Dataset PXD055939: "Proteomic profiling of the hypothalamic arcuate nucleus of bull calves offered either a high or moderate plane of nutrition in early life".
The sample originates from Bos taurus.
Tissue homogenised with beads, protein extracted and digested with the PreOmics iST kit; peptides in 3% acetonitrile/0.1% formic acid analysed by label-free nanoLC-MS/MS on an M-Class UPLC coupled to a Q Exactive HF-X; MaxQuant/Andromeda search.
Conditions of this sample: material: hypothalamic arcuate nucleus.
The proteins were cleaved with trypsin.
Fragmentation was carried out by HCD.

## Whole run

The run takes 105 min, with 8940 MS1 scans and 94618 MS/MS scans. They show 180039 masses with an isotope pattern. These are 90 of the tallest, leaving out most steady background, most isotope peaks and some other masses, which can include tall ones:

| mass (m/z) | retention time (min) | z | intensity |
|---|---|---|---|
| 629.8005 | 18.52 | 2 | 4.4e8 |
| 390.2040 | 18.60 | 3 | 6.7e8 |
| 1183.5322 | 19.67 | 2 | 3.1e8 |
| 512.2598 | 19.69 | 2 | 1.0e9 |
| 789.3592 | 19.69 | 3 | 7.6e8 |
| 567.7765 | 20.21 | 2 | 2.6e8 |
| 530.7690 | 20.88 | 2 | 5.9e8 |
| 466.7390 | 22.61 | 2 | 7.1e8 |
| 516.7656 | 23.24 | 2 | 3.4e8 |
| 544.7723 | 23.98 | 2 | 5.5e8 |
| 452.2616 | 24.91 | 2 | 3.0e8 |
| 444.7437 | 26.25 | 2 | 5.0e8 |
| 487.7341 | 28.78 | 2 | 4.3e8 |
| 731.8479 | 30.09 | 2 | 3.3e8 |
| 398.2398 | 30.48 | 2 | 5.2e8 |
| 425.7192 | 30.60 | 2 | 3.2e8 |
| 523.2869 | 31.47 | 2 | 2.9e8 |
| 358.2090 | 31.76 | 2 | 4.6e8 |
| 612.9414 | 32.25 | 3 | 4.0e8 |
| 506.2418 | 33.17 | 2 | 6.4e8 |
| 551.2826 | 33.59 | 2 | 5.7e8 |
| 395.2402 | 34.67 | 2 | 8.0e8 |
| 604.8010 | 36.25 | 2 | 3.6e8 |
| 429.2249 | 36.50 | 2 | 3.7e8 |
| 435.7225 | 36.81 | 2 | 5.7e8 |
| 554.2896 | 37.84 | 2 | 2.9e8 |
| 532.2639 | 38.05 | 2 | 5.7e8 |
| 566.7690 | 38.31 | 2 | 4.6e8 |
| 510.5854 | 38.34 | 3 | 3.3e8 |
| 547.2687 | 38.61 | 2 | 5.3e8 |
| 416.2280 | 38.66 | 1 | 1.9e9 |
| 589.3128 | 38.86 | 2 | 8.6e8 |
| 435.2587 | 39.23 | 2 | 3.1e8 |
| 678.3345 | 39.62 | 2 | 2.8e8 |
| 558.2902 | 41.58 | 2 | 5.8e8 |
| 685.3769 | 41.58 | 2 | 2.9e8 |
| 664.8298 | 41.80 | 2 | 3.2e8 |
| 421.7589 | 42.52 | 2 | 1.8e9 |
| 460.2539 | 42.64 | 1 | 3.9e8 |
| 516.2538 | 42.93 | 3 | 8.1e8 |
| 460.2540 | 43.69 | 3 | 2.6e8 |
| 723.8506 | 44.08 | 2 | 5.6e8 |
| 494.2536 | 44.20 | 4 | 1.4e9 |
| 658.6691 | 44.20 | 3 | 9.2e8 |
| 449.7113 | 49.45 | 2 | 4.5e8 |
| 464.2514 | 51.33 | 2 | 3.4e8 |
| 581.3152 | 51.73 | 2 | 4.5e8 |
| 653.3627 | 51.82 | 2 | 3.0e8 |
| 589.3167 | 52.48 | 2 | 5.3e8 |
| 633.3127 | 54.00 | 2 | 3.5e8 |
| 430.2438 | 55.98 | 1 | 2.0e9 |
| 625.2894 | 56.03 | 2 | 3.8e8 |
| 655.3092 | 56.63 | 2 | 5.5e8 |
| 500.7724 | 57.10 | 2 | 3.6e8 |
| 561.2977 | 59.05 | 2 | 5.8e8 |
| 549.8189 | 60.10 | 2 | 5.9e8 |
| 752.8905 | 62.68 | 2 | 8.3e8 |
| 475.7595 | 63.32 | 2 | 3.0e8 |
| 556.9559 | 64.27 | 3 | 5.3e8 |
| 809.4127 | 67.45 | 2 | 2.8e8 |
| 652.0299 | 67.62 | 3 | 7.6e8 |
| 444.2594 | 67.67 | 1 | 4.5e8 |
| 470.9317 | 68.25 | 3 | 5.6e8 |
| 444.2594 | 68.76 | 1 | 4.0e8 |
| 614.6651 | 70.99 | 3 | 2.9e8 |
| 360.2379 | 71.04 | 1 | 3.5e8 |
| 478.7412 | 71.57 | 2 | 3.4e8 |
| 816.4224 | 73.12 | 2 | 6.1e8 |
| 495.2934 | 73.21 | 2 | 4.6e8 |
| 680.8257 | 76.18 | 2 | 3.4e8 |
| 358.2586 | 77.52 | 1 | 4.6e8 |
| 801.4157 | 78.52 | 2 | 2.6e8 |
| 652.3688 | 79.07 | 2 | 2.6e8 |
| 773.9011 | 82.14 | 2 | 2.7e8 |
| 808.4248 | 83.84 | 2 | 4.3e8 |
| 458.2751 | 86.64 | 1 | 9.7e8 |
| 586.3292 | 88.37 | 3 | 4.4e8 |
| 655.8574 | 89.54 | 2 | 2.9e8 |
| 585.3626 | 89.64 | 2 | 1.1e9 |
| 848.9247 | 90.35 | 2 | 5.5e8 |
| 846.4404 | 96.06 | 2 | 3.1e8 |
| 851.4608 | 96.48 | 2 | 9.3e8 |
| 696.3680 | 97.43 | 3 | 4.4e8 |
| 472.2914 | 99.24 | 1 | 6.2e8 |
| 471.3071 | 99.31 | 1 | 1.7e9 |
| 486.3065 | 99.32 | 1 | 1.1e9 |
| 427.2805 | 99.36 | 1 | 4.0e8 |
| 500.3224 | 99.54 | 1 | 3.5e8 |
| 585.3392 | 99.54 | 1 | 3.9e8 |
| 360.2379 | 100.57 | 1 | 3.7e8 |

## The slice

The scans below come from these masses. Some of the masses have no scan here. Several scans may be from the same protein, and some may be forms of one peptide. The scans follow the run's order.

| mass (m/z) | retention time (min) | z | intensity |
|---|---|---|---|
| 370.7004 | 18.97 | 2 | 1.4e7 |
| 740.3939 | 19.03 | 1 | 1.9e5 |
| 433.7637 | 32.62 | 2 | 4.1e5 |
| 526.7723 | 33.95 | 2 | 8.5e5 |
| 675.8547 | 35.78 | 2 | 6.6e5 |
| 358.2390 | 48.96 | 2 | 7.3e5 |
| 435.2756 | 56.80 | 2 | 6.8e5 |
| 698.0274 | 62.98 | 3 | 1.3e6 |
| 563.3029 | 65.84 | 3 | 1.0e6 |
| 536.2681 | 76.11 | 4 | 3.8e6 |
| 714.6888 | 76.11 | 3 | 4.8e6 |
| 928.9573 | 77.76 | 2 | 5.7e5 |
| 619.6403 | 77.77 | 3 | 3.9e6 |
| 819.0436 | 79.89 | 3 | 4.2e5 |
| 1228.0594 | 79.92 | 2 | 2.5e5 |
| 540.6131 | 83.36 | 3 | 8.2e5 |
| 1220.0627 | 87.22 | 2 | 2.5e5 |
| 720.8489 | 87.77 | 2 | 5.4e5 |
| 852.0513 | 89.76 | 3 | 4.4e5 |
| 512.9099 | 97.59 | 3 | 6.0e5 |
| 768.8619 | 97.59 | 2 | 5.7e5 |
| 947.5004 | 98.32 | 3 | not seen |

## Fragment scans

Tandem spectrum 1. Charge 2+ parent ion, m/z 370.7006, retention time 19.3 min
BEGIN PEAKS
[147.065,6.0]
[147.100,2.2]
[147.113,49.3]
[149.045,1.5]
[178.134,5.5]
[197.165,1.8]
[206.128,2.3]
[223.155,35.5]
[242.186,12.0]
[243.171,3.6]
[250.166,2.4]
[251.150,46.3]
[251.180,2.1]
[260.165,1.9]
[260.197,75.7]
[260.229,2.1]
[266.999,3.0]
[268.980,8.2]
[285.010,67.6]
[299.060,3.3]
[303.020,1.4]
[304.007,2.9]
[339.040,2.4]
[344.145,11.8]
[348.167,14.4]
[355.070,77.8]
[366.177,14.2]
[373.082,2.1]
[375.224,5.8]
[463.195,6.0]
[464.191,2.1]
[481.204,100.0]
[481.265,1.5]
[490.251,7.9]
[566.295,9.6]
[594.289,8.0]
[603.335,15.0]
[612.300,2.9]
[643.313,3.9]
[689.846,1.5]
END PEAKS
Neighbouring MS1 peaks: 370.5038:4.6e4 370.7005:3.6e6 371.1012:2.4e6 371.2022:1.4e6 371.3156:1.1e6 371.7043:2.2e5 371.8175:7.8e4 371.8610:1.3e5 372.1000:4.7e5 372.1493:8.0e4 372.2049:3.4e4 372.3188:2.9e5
Plausible peptides:
  [Gln->pyro-Glu]-QGPSQLK (confidence 0.60)
  something else (confidence 0.40)
Source protein: WD repeat and FYVE domain-containing protein 3 (WDFY3, E1BPS3), if the peptide is right
Assigned peaks:
  481.204 b5
  260.197 y2
  147.113 y1
  242.186 y2-18
  566.295 a6
  594.289 b6
  463.195 b5-18
  243.171 y2-17

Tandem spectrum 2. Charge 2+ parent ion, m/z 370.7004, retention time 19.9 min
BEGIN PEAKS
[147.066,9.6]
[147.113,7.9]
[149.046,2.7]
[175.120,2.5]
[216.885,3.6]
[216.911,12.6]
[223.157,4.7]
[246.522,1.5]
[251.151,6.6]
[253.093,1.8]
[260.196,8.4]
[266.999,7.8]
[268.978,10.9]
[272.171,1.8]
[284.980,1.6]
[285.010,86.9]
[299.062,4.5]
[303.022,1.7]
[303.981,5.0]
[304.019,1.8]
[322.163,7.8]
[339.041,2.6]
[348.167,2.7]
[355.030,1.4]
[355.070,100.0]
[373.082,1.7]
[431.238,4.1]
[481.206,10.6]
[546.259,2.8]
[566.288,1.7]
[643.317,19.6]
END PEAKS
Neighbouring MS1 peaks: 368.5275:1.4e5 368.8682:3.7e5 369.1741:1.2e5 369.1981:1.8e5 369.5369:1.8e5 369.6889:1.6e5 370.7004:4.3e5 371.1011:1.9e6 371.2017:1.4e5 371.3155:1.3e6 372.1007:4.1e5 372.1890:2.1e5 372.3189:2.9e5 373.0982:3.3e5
Plausible peptides:
  [Gln->pyro-Glu]-QGPSQLK (confidence 0.90)
Source protein: WD repeat and FYVE domain-containing protein 3 (WDFY3, E1BPS3)
Assigned peaks:
  481.206 b5
  260.196 y2
  147.113 y1

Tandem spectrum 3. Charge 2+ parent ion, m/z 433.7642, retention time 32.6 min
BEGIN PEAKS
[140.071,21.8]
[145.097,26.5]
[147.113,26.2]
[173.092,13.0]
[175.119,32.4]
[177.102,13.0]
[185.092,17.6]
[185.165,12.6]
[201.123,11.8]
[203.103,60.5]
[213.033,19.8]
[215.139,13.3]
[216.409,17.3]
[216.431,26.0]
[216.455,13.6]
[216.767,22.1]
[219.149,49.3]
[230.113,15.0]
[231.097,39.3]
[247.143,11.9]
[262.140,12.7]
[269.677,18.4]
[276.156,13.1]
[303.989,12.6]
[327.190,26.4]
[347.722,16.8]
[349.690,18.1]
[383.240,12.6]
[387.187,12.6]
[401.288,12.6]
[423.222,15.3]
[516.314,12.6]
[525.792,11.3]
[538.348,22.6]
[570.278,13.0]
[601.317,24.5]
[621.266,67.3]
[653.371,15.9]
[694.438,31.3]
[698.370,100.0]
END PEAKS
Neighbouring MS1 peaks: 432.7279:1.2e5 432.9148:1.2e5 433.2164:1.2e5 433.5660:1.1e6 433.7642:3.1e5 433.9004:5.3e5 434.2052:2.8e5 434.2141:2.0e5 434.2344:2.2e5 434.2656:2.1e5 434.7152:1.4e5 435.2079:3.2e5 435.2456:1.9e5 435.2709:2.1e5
Plausible peptides:
  TAGVHLIR (confidence 0.99)
Source protein: Hepatic and glial cell adhesion molecule (HEPACAM, A0A452DJ24)
Assigned peaks:
  175.119 y1
  694.438 y6
  145.097 a2
  538.348 y4
  269.677 y4^2+
  347.722 y6^2+
  230.113 b3
  173.092 b2
  383.240 y7^2+
  401.288 y3

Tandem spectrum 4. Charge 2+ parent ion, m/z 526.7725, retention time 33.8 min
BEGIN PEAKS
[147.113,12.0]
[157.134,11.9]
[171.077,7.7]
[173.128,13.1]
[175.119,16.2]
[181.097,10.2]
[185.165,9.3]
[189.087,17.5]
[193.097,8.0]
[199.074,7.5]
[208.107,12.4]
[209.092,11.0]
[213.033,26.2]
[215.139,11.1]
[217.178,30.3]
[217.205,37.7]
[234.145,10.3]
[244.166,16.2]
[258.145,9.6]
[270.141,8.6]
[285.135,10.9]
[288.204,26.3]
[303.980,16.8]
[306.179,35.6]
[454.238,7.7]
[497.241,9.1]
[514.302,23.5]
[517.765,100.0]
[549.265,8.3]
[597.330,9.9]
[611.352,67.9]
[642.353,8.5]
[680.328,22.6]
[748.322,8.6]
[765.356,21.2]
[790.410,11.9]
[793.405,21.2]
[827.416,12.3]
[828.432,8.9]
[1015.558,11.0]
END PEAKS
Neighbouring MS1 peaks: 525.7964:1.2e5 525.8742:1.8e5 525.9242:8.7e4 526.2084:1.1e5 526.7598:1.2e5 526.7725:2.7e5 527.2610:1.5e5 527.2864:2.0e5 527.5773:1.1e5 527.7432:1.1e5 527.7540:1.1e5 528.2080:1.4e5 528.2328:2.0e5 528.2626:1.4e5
Plausible peptides:
  QPDTPPELR (confidence 0.98)
Source protein: Maleylacetoacetate isomerase (GSTZ1, A0AAA9TXU3)
Assigned peaks:
  517.765 p-18^2+
  611.352 y5
  306.179 y5^2+
  288.204 y2
  514.302 y4
  765.356 b7
  175.119 y1
  208.107 b2-18
  827.416 y7
  209.092 b2-17
  748.322 b7-17
  454.238 y8-17^2+

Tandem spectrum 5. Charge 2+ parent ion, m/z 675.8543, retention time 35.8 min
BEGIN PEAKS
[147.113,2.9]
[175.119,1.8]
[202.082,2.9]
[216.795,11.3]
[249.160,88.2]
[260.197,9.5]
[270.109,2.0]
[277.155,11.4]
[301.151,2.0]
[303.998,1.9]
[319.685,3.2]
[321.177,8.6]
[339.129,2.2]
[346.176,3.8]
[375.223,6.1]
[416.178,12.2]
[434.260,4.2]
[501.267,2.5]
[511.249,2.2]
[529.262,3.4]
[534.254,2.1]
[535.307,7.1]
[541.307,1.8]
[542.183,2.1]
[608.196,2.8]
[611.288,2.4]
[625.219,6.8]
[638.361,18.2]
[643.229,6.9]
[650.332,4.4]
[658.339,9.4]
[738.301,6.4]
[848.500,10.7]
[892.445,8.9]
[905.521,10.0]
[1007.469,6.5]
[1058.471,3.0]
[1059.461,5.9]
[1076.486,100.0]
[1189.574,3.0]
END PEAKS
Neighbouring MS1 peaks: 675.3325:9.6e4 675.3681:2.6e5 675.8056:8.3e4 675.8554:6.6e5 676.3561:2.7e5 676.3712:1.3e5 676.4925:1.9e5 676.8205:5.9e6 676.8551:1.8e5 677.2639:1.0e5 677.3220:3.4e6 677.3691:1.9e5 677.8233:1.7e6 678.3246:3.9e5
Plausible peptides:
  EASSAGPLPPPTAR (confidence 0.90)
Source protein: Hepatic and glial cell adhesion molecule (HEPACAM, A0A452DJ24)
Assigned peaks:
  638.361 y6
  848.500 y8
  905.521 y9
  270.109 b3-18
  175.119 y1
  541.307 y5

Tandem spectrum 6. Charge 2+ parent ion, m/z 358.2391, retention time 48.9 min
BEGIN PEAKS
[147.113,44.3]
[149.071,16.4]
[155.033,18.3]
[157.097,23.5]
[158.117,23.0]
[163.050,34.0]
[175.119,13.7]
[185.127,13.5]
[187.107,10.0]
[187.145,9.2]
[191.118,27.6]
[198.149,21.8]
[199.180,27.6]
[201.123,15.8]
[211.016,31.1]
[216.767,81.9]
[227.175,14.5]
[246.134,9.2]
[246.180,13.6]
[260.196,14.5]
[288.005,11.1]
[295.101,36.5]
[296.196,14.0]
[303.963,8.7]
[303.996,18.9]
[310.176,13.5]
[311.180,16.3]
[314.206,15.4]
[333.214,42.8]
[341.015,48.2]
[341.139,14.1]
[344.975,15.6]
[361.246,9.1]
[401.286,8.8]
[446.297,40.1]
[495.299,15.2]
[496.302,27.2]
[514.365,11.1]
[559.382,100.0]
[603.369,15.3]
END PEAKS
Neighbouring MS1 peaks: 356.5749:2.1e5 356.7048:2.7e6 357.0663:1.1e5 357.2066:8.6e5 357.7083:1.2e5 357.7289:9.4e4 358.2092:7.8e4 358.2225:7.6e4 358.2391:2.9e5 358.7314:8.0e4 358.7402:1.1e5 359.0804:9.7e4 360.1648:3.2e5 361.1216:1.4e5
Plausible peptides:
  GVLLSVK (confidence 0.90)
Source protein: MGC157368 protein (MGC157368, A4IFS0)
Assigned peaks:
  559.382 y5
  147.113 y1
  333.214 y3
  446.297 y4
  157.097 b2
  314.206 LLS internal
  296.196 LLS-18 internal
  246.180 y2

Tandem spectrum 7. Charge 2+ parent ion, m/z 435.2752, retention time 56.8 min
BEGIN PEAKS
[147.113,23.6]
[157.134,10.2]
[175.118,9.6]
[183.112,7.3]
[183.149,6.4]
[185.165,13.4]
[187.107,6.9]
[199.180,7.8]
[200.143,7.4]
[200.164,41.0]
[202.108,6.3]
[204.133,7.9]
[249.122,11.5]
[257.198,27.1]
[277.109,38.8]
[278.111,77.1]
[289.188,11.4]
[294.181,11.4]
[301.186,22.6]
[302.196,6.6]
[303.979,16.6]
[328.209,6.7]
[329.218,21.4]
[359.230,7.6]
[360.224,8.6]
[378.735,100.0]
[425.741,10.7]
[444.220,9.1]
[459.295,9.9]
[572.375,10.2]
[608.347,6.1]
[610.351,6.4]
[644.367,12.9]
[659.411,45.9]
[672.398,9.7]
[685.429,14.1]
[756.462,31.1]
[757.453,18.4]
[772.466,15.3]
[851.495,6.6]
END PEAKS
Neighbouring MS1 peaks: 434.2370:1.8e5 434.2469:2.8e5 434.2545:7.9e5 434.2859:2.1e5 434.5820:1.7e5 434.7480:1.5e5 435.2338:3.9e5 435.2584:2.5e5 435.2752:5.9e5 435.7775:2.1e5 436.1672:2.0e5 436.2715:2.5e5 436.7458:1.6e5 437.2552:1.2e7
Plausible peptides:
  IPSLVNVK (confidence 0.99)
Source protein: Small membrane A-kinase anchor protein (Q3SZY8)
Assigned peaks:
  378.735 y7^2+
  659.411 y6
  756.462 y7
  147.113 y1
  572.375 y5
  459.295 y4
  360.224 y3
  183.149 a2

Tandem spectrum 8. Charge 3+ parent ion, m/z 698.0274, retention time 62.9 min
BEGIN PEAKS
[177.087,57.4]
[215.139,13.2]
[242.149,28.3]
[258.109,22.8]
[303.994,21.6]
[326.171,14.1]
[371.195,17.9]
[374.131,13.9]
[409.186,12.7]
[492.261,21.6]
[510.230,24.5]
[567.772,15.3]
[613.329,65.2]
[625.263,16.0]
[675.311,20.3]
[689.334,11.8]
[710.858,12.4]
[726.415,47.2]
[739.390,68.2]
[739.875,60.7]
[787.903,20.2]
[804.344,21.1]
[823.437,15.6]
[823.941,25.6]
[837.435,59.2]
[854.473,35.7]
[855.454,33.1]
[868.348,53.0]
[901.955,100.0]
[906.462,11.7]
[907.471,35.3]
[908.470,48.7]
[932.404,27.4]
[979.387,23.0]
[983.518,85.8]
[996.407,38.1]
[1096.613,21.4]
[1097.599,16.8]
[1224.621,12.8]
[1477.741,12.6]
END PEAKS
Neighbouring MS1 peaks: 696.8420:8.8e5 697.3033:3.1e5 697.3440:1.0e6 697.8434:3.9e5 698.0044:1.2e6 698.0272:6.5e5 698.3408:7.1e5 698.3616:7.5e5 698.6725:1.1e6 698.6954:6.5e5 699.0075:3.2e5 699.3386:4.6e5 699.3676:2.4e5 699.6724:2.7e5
Plausible peptides:
  TAGVHLIREQDEAGPVEISA (confidence 0.90)
Source protein: Hepatic and glial cell adhesion molecule (HEPACAM, A0A452DJ24)
Assigned peaks:
  901.955 b17^2+
  837.435 b16^2+
  177.087 y2
  258.109 EAG internal
  787.903 b15^2+
  326.171 PVE internal
  1477.741 b14
  710.858 b13^2+

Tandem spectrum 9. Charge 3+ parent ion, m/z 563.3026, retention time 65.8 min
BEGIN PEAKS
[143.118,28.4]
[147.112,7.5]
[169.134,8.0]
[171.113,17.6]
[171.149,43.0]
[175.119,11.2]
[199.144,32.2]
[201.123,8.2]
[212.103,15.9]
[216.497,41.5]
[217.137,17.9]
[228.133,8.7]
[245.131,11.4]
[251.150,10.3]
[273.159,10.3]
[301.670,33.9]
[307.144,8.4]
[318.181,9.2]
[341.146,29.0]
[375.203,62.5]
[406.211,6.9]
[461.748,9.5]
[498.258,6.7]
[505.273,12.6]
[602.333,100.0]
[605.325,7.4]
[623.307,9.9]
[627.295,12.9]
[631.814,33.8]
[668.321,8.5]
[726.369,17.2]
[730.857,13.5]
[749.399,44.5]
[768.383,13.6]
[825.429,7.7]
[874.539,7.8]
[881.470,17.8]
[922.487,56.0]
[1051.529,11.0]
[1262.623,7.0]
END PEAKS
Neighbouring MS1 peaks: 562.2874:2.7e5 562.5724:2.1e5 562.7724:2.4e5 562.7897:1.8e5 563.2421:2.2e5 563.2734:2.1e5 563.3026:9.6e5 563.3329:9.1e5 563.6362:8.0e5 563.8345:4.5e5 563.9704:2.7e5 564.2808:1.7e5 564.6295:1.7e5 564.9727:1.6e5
Plausible peptides:
  VVLNPNEPVVEWHR (confidence 0.99)
Source protein: ADP-dependent glucokinase (ADPGK, A2VE47)
Assigned peaks:
  922.487 y7
  171.149 a2
  631.814 y10^2+
  199.144 b2
  341.146 PNE internal
  726.369 y5
  627.295 y4
  175.119 y1
  1051.529 y8
  623.307 y10-17^2+
  461.748 y7^2+
  825.429 y6
  1262.623 y10
  498.258 y3

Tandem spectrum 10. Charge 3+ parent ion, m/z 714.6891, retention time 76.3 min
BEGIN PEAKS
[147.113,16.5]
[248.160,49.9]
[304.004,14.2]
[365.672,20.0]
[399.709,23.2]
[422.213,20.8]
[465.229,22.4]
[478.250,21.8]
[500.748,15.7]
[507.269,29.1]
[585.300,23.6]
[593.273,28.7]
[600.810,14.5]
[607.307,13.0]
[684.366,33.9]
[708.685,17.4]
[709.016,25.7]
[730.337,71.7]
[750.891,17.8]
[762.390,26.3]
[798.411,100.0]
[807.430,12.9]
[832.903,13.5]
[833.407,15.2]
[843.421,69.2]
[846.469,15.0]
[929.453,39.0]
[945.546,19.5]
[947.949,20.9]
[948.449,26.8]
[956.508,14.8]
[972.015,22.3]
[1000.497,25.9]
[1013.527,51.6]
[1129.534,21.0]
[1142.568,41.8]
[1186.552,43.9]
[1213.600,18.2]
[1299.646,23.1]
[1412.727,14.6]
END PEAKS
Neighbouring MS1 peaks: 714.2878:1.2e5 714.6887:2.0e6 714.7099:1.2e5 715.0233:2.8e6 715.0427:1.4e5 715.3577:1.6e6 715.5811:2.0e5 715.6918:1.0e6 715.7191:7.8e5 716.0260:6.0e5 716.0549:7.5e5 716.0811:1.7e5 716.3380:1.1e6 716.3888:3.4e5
Plausible peptides:
  ERVEAVNMAEGIIHDTETK (confidence 0.99)
Source protein: Stress-70 protein, mitochondrial (HSPA9, Q3ZCH0)
Assigned peaks:
  798.411 b7
  730.337 y6
  843.421 y7
  1013.527 y9
  248.160 y2
  1186.552 b11
  1142.568 y10
  929.453 b8
  684.366 b6
  507.269 y9^2+
  593.273 y5
  948.449 b17^2+ iso1
  1000.497 b9
  709.016 p-17^3+
  585.300 b5
  399.709 b7^2+
  1299.646 b12
  465.229 b8^2+
  478.250 y4
  1129.534 b10
  947.949 b17^2+
  422.213 y7^2+
  365.672 y6^2+
  1213.600 y11
  708.685 p-18^3+
  147.113 y1
  500.748 b9^2+
  833.407 b15^2+ iso1
  956.508 y8
  1412.727 b13
  832.903 b15^2+
  607.307 y11^2+

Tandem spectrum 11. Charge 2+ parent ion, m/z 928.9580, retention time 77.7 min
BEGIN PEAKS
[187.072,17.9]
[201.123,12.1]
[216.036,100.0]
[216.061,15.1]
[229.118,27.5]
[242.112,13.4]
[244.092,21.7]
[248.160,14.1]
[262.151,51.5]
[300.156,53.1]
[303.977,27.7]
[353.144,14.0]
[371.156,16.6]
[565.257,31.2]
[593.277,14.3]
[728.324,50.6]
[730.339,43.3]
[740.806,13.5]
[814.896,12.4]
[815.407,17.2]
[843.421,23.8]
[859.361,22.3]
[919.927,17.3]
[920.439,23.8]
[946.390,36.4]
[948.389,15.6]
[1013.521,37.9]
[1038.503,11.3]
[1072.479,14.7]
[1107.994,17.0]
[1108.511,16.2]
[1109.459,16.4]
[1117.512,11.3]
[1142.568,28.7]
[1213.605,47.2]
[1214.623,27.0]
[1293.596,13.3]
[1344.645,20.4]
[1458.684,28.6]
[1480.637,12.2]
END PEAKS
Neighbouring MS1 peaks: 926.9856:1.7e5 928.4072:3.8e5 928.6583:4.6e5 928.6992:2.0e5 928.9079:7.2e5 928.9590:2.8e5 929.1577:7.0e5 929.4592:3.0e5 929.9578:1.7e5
Relative to scan 10, this peptide measures about 285.14 Da lighter. Recurring here: that scan's y2, y5, y6, y7, y9, y10 and y11. Moved by the same mass: that scan's b5 to 300.156 (b3 here).
Plausible peptides:
  VEAVNMAEGIIHDTETK (confidence 0.99)
Source protein: Stress-70 protein, mitochondrial (HSPA9, Q3ZCH0)
Assigned peaks:
  300.156 b3
  1213.605 y11
  730.339 y6
  1013.521 y9
  1142.568 y10
  1458.684 y13
  229.118 b2
  920.439 p-17^2+
  843.421 y7
  1344.645 y12
  593.277 y5
  248.160 y2
  814.896 y15^2+
  201.123 a2

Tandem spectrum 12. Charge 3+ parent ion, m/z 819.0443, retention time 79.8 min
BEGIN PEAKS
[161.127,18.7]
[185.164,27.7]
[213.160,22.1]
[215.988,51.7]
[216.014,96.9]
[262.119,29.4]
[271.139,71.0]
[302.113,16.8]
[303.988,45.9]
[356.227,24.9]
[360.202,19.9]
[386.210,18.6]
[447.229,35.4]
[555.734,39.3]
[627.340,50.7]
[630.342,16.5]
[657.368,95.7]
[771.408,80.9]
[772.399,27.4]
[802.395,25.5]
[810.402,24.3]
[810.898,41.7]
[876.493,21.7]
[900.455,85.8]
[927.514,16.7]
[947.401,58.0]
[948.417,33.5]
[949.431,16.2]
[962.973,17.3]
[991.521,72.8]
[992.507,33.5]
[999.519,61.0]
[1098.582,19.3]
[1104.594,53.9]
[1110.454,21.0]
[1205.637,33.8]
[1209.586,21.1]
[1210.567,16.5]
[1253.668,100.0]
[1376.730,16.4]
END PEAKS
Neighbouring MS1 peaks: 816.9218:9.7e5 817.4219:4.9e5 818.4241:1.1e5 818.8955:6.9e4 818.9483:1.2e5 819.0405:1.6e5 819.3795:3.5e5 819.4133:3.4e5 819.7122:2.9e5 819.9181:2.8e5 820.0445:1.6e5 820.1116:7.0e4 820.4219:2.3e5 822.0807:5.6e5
Plausible peptides:
  VLM[Oxidation]EDDDLYSC[Carbamidomethyl]VVENPISQGR (confidence 0.99)
Source protein: Hepatic and glial cell adhesion molecule (HEPACAM, A0A452DJ24)
Assigned peaks:
  657.368 y6
  900.455 y8
  771.408 y7
  999.519 y9
  947.401 b8
  447.229 y4
  185.164 a2
  802.395 y14-18^2+
  213.160 b2
  1110.454 b9
  360.202 b3
  1098.582 y10
  386.210 y7^2+

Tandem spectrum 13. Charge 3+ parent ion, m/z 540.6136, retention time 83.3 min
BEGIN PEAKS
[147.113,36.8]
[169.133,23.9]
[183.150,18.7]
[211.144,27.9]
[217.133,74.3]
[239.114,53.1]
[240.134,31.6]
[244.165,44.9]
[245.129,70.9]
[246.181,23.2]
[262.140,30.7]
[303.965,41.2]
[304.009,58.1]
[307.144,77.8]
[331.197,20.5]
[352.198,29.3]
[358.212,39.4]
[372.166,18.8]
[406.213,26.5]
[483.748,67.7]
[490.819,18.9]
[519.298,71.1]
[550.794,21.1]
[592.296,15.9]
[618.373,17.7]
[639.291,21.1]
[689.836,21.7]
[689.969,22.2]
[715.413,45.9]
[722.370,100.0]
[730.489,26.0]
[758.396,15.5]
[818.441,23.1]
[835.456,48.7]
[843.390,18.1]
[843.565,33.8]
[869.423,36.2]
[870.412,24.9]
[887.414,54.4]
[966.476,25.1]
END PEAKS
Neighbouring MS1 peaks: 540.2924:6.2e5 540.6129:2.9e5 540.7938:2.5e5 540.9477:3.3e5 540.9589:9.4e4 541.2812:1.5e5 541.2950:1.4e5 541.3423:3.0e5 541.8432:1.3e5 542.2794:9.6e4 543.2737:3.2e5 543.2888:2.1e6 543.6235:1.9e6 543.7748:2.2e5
Plausible peptides:
  EGVSFHFTPVLVC[Carbamidomethyl]K (confidence 0.99)
Source protein: ADP-dependent glucokinase (ADPGK, A2VE47)
Assigned peaks:
  307.144 y2
  519.298 y4
  887.414 b8-18
  715.413 y6
  358.212 y6^2+
  147.113 y1
  406.213 y3
  639.291 b6-18
  550.794 y9^2+
  372.166 SFH internal
  618.373 y5

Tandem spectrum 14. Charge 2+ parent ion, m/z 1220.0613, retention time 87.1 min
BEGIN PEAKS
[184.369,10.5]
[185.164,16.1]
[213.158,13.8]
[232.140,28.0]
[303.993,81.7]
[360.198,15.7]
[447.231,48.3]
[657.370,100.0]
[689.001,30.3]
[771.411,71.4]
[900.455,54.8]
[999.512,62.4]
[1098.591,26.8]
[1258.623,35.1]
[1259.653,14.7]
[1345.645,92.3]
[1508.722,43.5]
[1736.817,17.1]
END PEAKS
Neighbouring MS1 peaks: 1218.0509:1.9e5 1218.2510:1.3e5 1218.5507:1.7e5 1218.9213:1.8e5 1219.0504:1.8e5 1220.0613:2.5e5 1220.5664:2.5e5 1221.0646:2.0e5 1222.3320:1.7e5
Compared with scan 12, this peptide measures about 16.00 Da lighter. Shared peaks include scan 12's b2, y4, y6, y7, y8, y9 and y10.
Plausible peptides:
  VLMEDDDLYSC[Carbamidomethyl]VVENPISQGR (confidence 0.99)
Source protein: Hepatic and glial cell adhesion molecule (HEPACAM, A0A452DJ24)
Assigned peaks:
  657.370 y6
  1345.645 y12
  771.411 y7
  999.512 y9
  900.455 y8
  447.231 y4
  1508.722 y13
  1258.623 y11
  232.140 y2
  1098.591 y10
  1736.817 y15
  185.164 a2
  360.198 y3
  213.158 b2

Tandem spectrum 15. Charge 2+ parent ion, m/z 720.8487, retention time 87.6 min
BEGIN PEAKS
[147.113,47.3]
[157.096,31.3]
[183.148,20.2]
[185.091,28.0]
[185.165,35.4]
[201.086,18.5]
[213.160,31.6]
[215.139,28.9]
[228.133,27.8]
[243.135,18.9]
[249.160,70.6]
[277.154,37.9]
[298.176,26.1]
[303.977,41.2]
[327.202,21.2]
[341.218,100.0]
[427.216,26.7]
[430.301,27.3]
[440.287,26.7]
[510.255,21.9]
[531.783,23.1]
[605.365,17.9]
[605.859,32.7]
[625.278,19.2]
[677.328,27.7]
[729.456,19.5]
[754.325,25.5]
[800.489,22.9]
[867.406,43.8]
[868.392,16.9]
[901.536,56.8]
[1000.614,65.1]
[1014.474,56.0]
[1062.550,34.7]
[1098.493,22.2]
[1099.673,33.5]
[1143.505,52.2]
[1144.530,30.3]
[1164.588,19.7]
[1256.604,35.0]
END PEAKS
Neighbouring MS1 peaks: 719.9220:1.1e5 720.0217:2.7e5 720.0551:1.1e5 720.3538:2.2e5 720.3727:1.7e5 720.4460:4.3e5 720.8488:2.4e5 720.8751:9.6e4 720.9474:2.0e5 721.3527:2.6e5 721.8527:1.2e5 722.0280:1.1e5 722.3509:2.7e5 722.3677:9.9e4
Plausible peptides:
  SPIEFLEDAYEK (confidence 0.99)
Source protein: Lanosterol 14-alpha demethylase (CYP51A1, Q4PJW3)
Assigned peaks:
  1014.474 y8
  1143.505 y9
  147.113 y1
  867.406 y7
  1256.604 y10
  157.096 a2
  185.091 b2
  677.328 y11^2+
  427.216 b4
  298.176 b3
  754.325 y6
  510.255 y4
  625.278 y5
Likely interfering peptide: IVQVVTAEAVAVLK [z=2] - b2 213.160, b3 341.218, y4 430.301, b4 440.287, y8 800.489, y9 901.536, y11 1099.673

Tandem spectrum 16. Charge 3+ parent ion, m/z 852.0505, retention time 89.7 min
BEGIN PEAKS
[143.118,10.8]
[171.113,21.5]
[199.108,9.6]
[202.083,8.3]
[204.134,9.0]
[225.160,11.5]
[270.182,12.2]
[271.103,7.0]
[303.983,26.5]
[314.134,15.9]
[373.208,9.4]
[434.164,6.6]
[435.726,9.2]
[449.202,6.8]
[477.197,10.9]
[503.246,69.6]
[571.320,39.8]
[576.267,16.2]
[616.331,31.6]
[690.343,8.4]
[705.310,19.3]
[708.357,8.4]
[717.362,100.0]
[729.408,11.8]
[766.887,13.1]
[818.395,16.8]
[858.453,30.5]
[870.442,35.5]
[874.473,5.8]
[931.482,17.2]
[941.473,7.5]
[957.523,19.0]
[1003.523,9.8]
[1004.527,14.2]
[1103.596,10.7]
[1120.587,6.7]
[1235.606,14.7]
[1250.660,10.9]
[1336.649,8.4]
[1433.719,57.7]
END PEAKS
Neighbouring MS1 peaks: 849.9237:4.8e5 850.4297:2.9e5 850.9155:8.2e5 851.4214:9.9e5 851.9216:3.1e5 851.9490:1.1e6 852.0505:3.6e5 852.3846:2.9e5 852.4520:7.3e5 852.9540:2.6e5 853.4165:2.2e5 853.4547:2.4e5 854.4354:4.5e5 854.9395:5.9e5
Plausible peptides:
  YC[Carbamidomethyl]VGDEVSMADLC[Carbamidomethyl]LAPQVANADR (confidence 0.60)
  something else (confidence 0.40)
Source protein: Maleylacetoacetate isomerase (GSTZ1, A0AAA9TXU3), if the peptide is right
Assigned peaks:
  870.442 y8
  435.726 y8^2+
  941.473 y9
Likely interfering peptide: GLVPTDYVEILPSDGK [z=2] - b2 171.113, y2 204.134, b3 270.182, y5 503.246, y6 616.331, y8 858.453, y9 957.523, y10 1120.587, y13 1433.719

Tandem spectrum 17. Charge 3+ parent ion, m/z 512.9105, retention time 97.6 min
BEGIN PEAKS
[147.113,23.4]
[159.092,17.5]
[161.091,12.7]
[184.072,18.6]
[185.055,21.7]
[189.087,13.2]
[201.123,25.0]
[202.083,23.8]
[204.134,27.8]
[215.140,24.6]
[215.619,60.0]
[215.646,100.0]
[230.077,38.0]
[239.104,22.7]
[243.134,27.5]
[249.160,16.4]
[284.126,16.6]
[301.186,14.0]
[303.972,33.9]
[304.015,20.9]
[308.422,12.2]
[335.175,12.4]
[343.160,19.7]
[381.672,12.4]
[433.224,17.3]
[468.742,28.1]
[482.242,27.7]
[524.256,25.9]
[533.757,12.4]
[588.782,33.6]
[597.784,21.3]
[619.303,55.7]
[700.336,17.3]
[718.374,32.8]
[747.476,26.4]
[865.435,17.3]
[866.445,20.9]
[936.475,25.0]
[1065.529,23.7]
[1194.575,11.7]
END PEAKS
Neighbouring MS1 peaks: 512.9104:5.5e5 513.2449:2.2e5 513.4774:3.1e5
Plausible peptides:
  NDLEEAFVHFMGK (confidence 0.99)
Source protein: ADP-dependent glucokinase (ADPGK, A2VE47)
Assigned peaks:
  619.303 y5
  230.077 b2
  588.782 y10-18^2+
  718.374 y6
  468.742 y8^2+
  204.134 y2
  482.242 y4
  243.134 LE internal
  524.256 y9-18^2+
  936.475 y8
  215.140 LE-28 internal
  202.083 a2
  1065.529 y9
  147.113 y1
  597.784 y10^2+
  343.160 b3
  433.224 y7^2+
  865.435 y7
  335.175 y3
  1194.575 y10

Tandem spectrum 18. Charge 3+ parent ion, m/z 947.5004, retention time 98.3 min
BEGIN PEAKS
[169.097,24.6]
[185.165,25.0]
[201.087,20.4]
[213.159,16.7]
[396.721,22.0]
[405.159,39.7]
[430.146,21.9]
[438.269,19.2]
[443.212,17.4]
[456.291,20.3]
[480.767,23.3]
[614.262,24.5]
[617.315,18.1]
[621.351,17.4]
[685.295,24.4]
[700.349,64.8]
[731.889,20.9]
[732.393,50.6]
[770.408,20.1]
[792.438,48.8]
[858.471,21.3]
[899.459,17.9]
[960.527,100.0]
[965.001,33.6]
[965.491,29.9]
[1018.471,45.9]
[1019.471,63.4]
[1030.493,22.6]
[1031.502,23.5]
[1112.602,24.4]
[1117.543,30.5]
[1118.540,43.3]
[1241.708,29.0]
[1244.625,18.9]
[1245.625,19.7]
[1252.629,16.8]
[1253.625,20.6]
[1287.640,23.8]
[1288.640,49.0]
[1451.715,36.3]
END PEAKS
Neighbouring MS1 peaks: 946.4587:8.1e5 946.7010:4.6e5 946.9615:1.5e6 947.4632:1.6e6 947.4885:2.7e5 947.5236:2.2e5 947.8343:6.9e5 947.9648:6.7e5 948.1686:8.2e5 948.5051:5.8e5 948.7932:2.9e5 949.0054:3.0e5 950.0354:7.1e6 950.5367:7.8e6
Plausible peptides:
  VLPFC[Carbamidomethyl]PVVPWTSSEPALPAPPGHAVSK (confidence 0.60)
  something else (confidence 0.40)
Source protein: MGC157368 protein (MGC157368, A4IFS0), if the peptide is right
Assigned peaks:
  960.527 y10
  700.349 PFC[Carbamidomethyl]PVV internal
  792.438 y8
  405.159 PFC[Carbamidomethyl] internal
  965.001 y19^2+
  1241.708 y13
  185.165 a2
  1112.602 y22^2+
  480.767 y10^2+
  396.721 y8^2+
  1245.625 b24-18^2+
  617.315 b5
  621.351 y13^2+
  213.159 b2

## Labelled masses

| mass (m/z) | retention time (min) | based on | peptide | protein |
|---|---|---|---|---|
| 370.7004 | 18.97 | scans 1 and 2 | [Gln->pyro-Glu]-QGPSQLK | WDFY3 |
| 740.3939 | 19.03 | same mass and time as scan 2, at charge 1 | [Gln->pyro-Glu]-QGPSQLK | WDFY3 |
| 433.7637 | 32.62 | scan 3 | TAGVHLIR | HEPACAM |
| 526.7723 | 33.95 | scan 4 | QPDTPPELR | GSTZ1 |
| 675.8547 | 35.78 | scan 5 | EASSAGPLPPPTAR | HEPACAM |
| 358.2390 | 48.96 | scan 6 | GVLLSVK | MGC157368 protein (A4IFS0) |
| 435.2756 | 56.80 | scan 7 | IPSLVNVK | Small membrane A-kinase anchor protein (Q3SZY8) |
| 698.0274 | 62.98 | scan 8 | TAGVHLIREQDEAGPVEISA | HEPACAM |
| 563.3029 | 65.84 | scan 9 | VVLNPNEPVVEWHR | ADPGK |
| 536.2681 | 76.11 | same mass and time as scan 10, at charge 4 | ERVEAVNMAEGIIHDTETK | HSPA9 |
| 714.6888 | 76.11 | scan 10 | ERVEAVNMAEGIIHDTETK | HSPA9 |
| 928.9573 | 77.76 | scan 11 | VEAVNMAEGIIHDTETK | HSPA9 |
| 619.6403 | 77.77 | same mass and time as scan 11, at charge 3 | VEAVNMAEGIIHDTETK | HSPA9 |
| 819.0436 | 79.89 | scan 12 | VLM[Oxidation]EDDDLYSC[Carbamidomethyl]VVENPISQGR | HEPACAM |
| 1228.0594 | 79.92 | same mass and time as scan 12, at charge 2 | VLM[Oxidation]EDDDLYSC[Carbamidomethyl]VVENPISQGR | HEPACAM |
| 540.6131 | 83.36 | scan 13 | EGVSFHFTPVLVC[Carbamidomethyl]K | ADPGK |
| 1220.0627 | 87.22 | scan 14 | VLMEDDDLYSC[Carbamidomethyl]VVENPISQGR | HEPACAM |
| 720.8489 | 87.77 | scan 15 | SPIEFLEDAYEK | CYP51A1 |
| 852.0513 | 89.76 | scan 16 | YC[Carbamidomethyl]VGDEVSMADLC[Carbamidomethyl]LAPQVANADR (uncertain) | GSTZ1, if the peptide is right |
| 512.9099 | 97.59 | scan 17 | NDLEEAFVHFMGK | ADPGK |
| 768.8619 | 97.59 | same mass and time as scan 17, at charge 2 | NDLEEAFVHFMGK | ADPGK |
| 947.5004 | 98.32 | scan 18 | VLPFC[Carbamidomethyl]PVVPWTSSEPALPAPPGHAVSK (uncertain) | MGC157368 protein (A4IFS0), if the peptide is right |

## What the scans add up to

- Scans 3, 5, 8, 12 and 14: 4 peptides of Hepatic and glial cell adhesion molecule (HEPACAM, A0A452DJ24). These scans cover residues 207-227, 323-336 and 451-470 of its 470 residues.
- Scans 9, 13 and 17: 3 peptides of ADP-dependent glucokinase (ADPGK, A2VE47). These scans cover residues 113-125 and 444-471 of its 497 residues.
- Scans 10 and 11: 2 peptides of Stress-70 protein, mitochondrial (HSPA9, Q3ZCH0). These scans cover residues 577-595 of its 679 residues.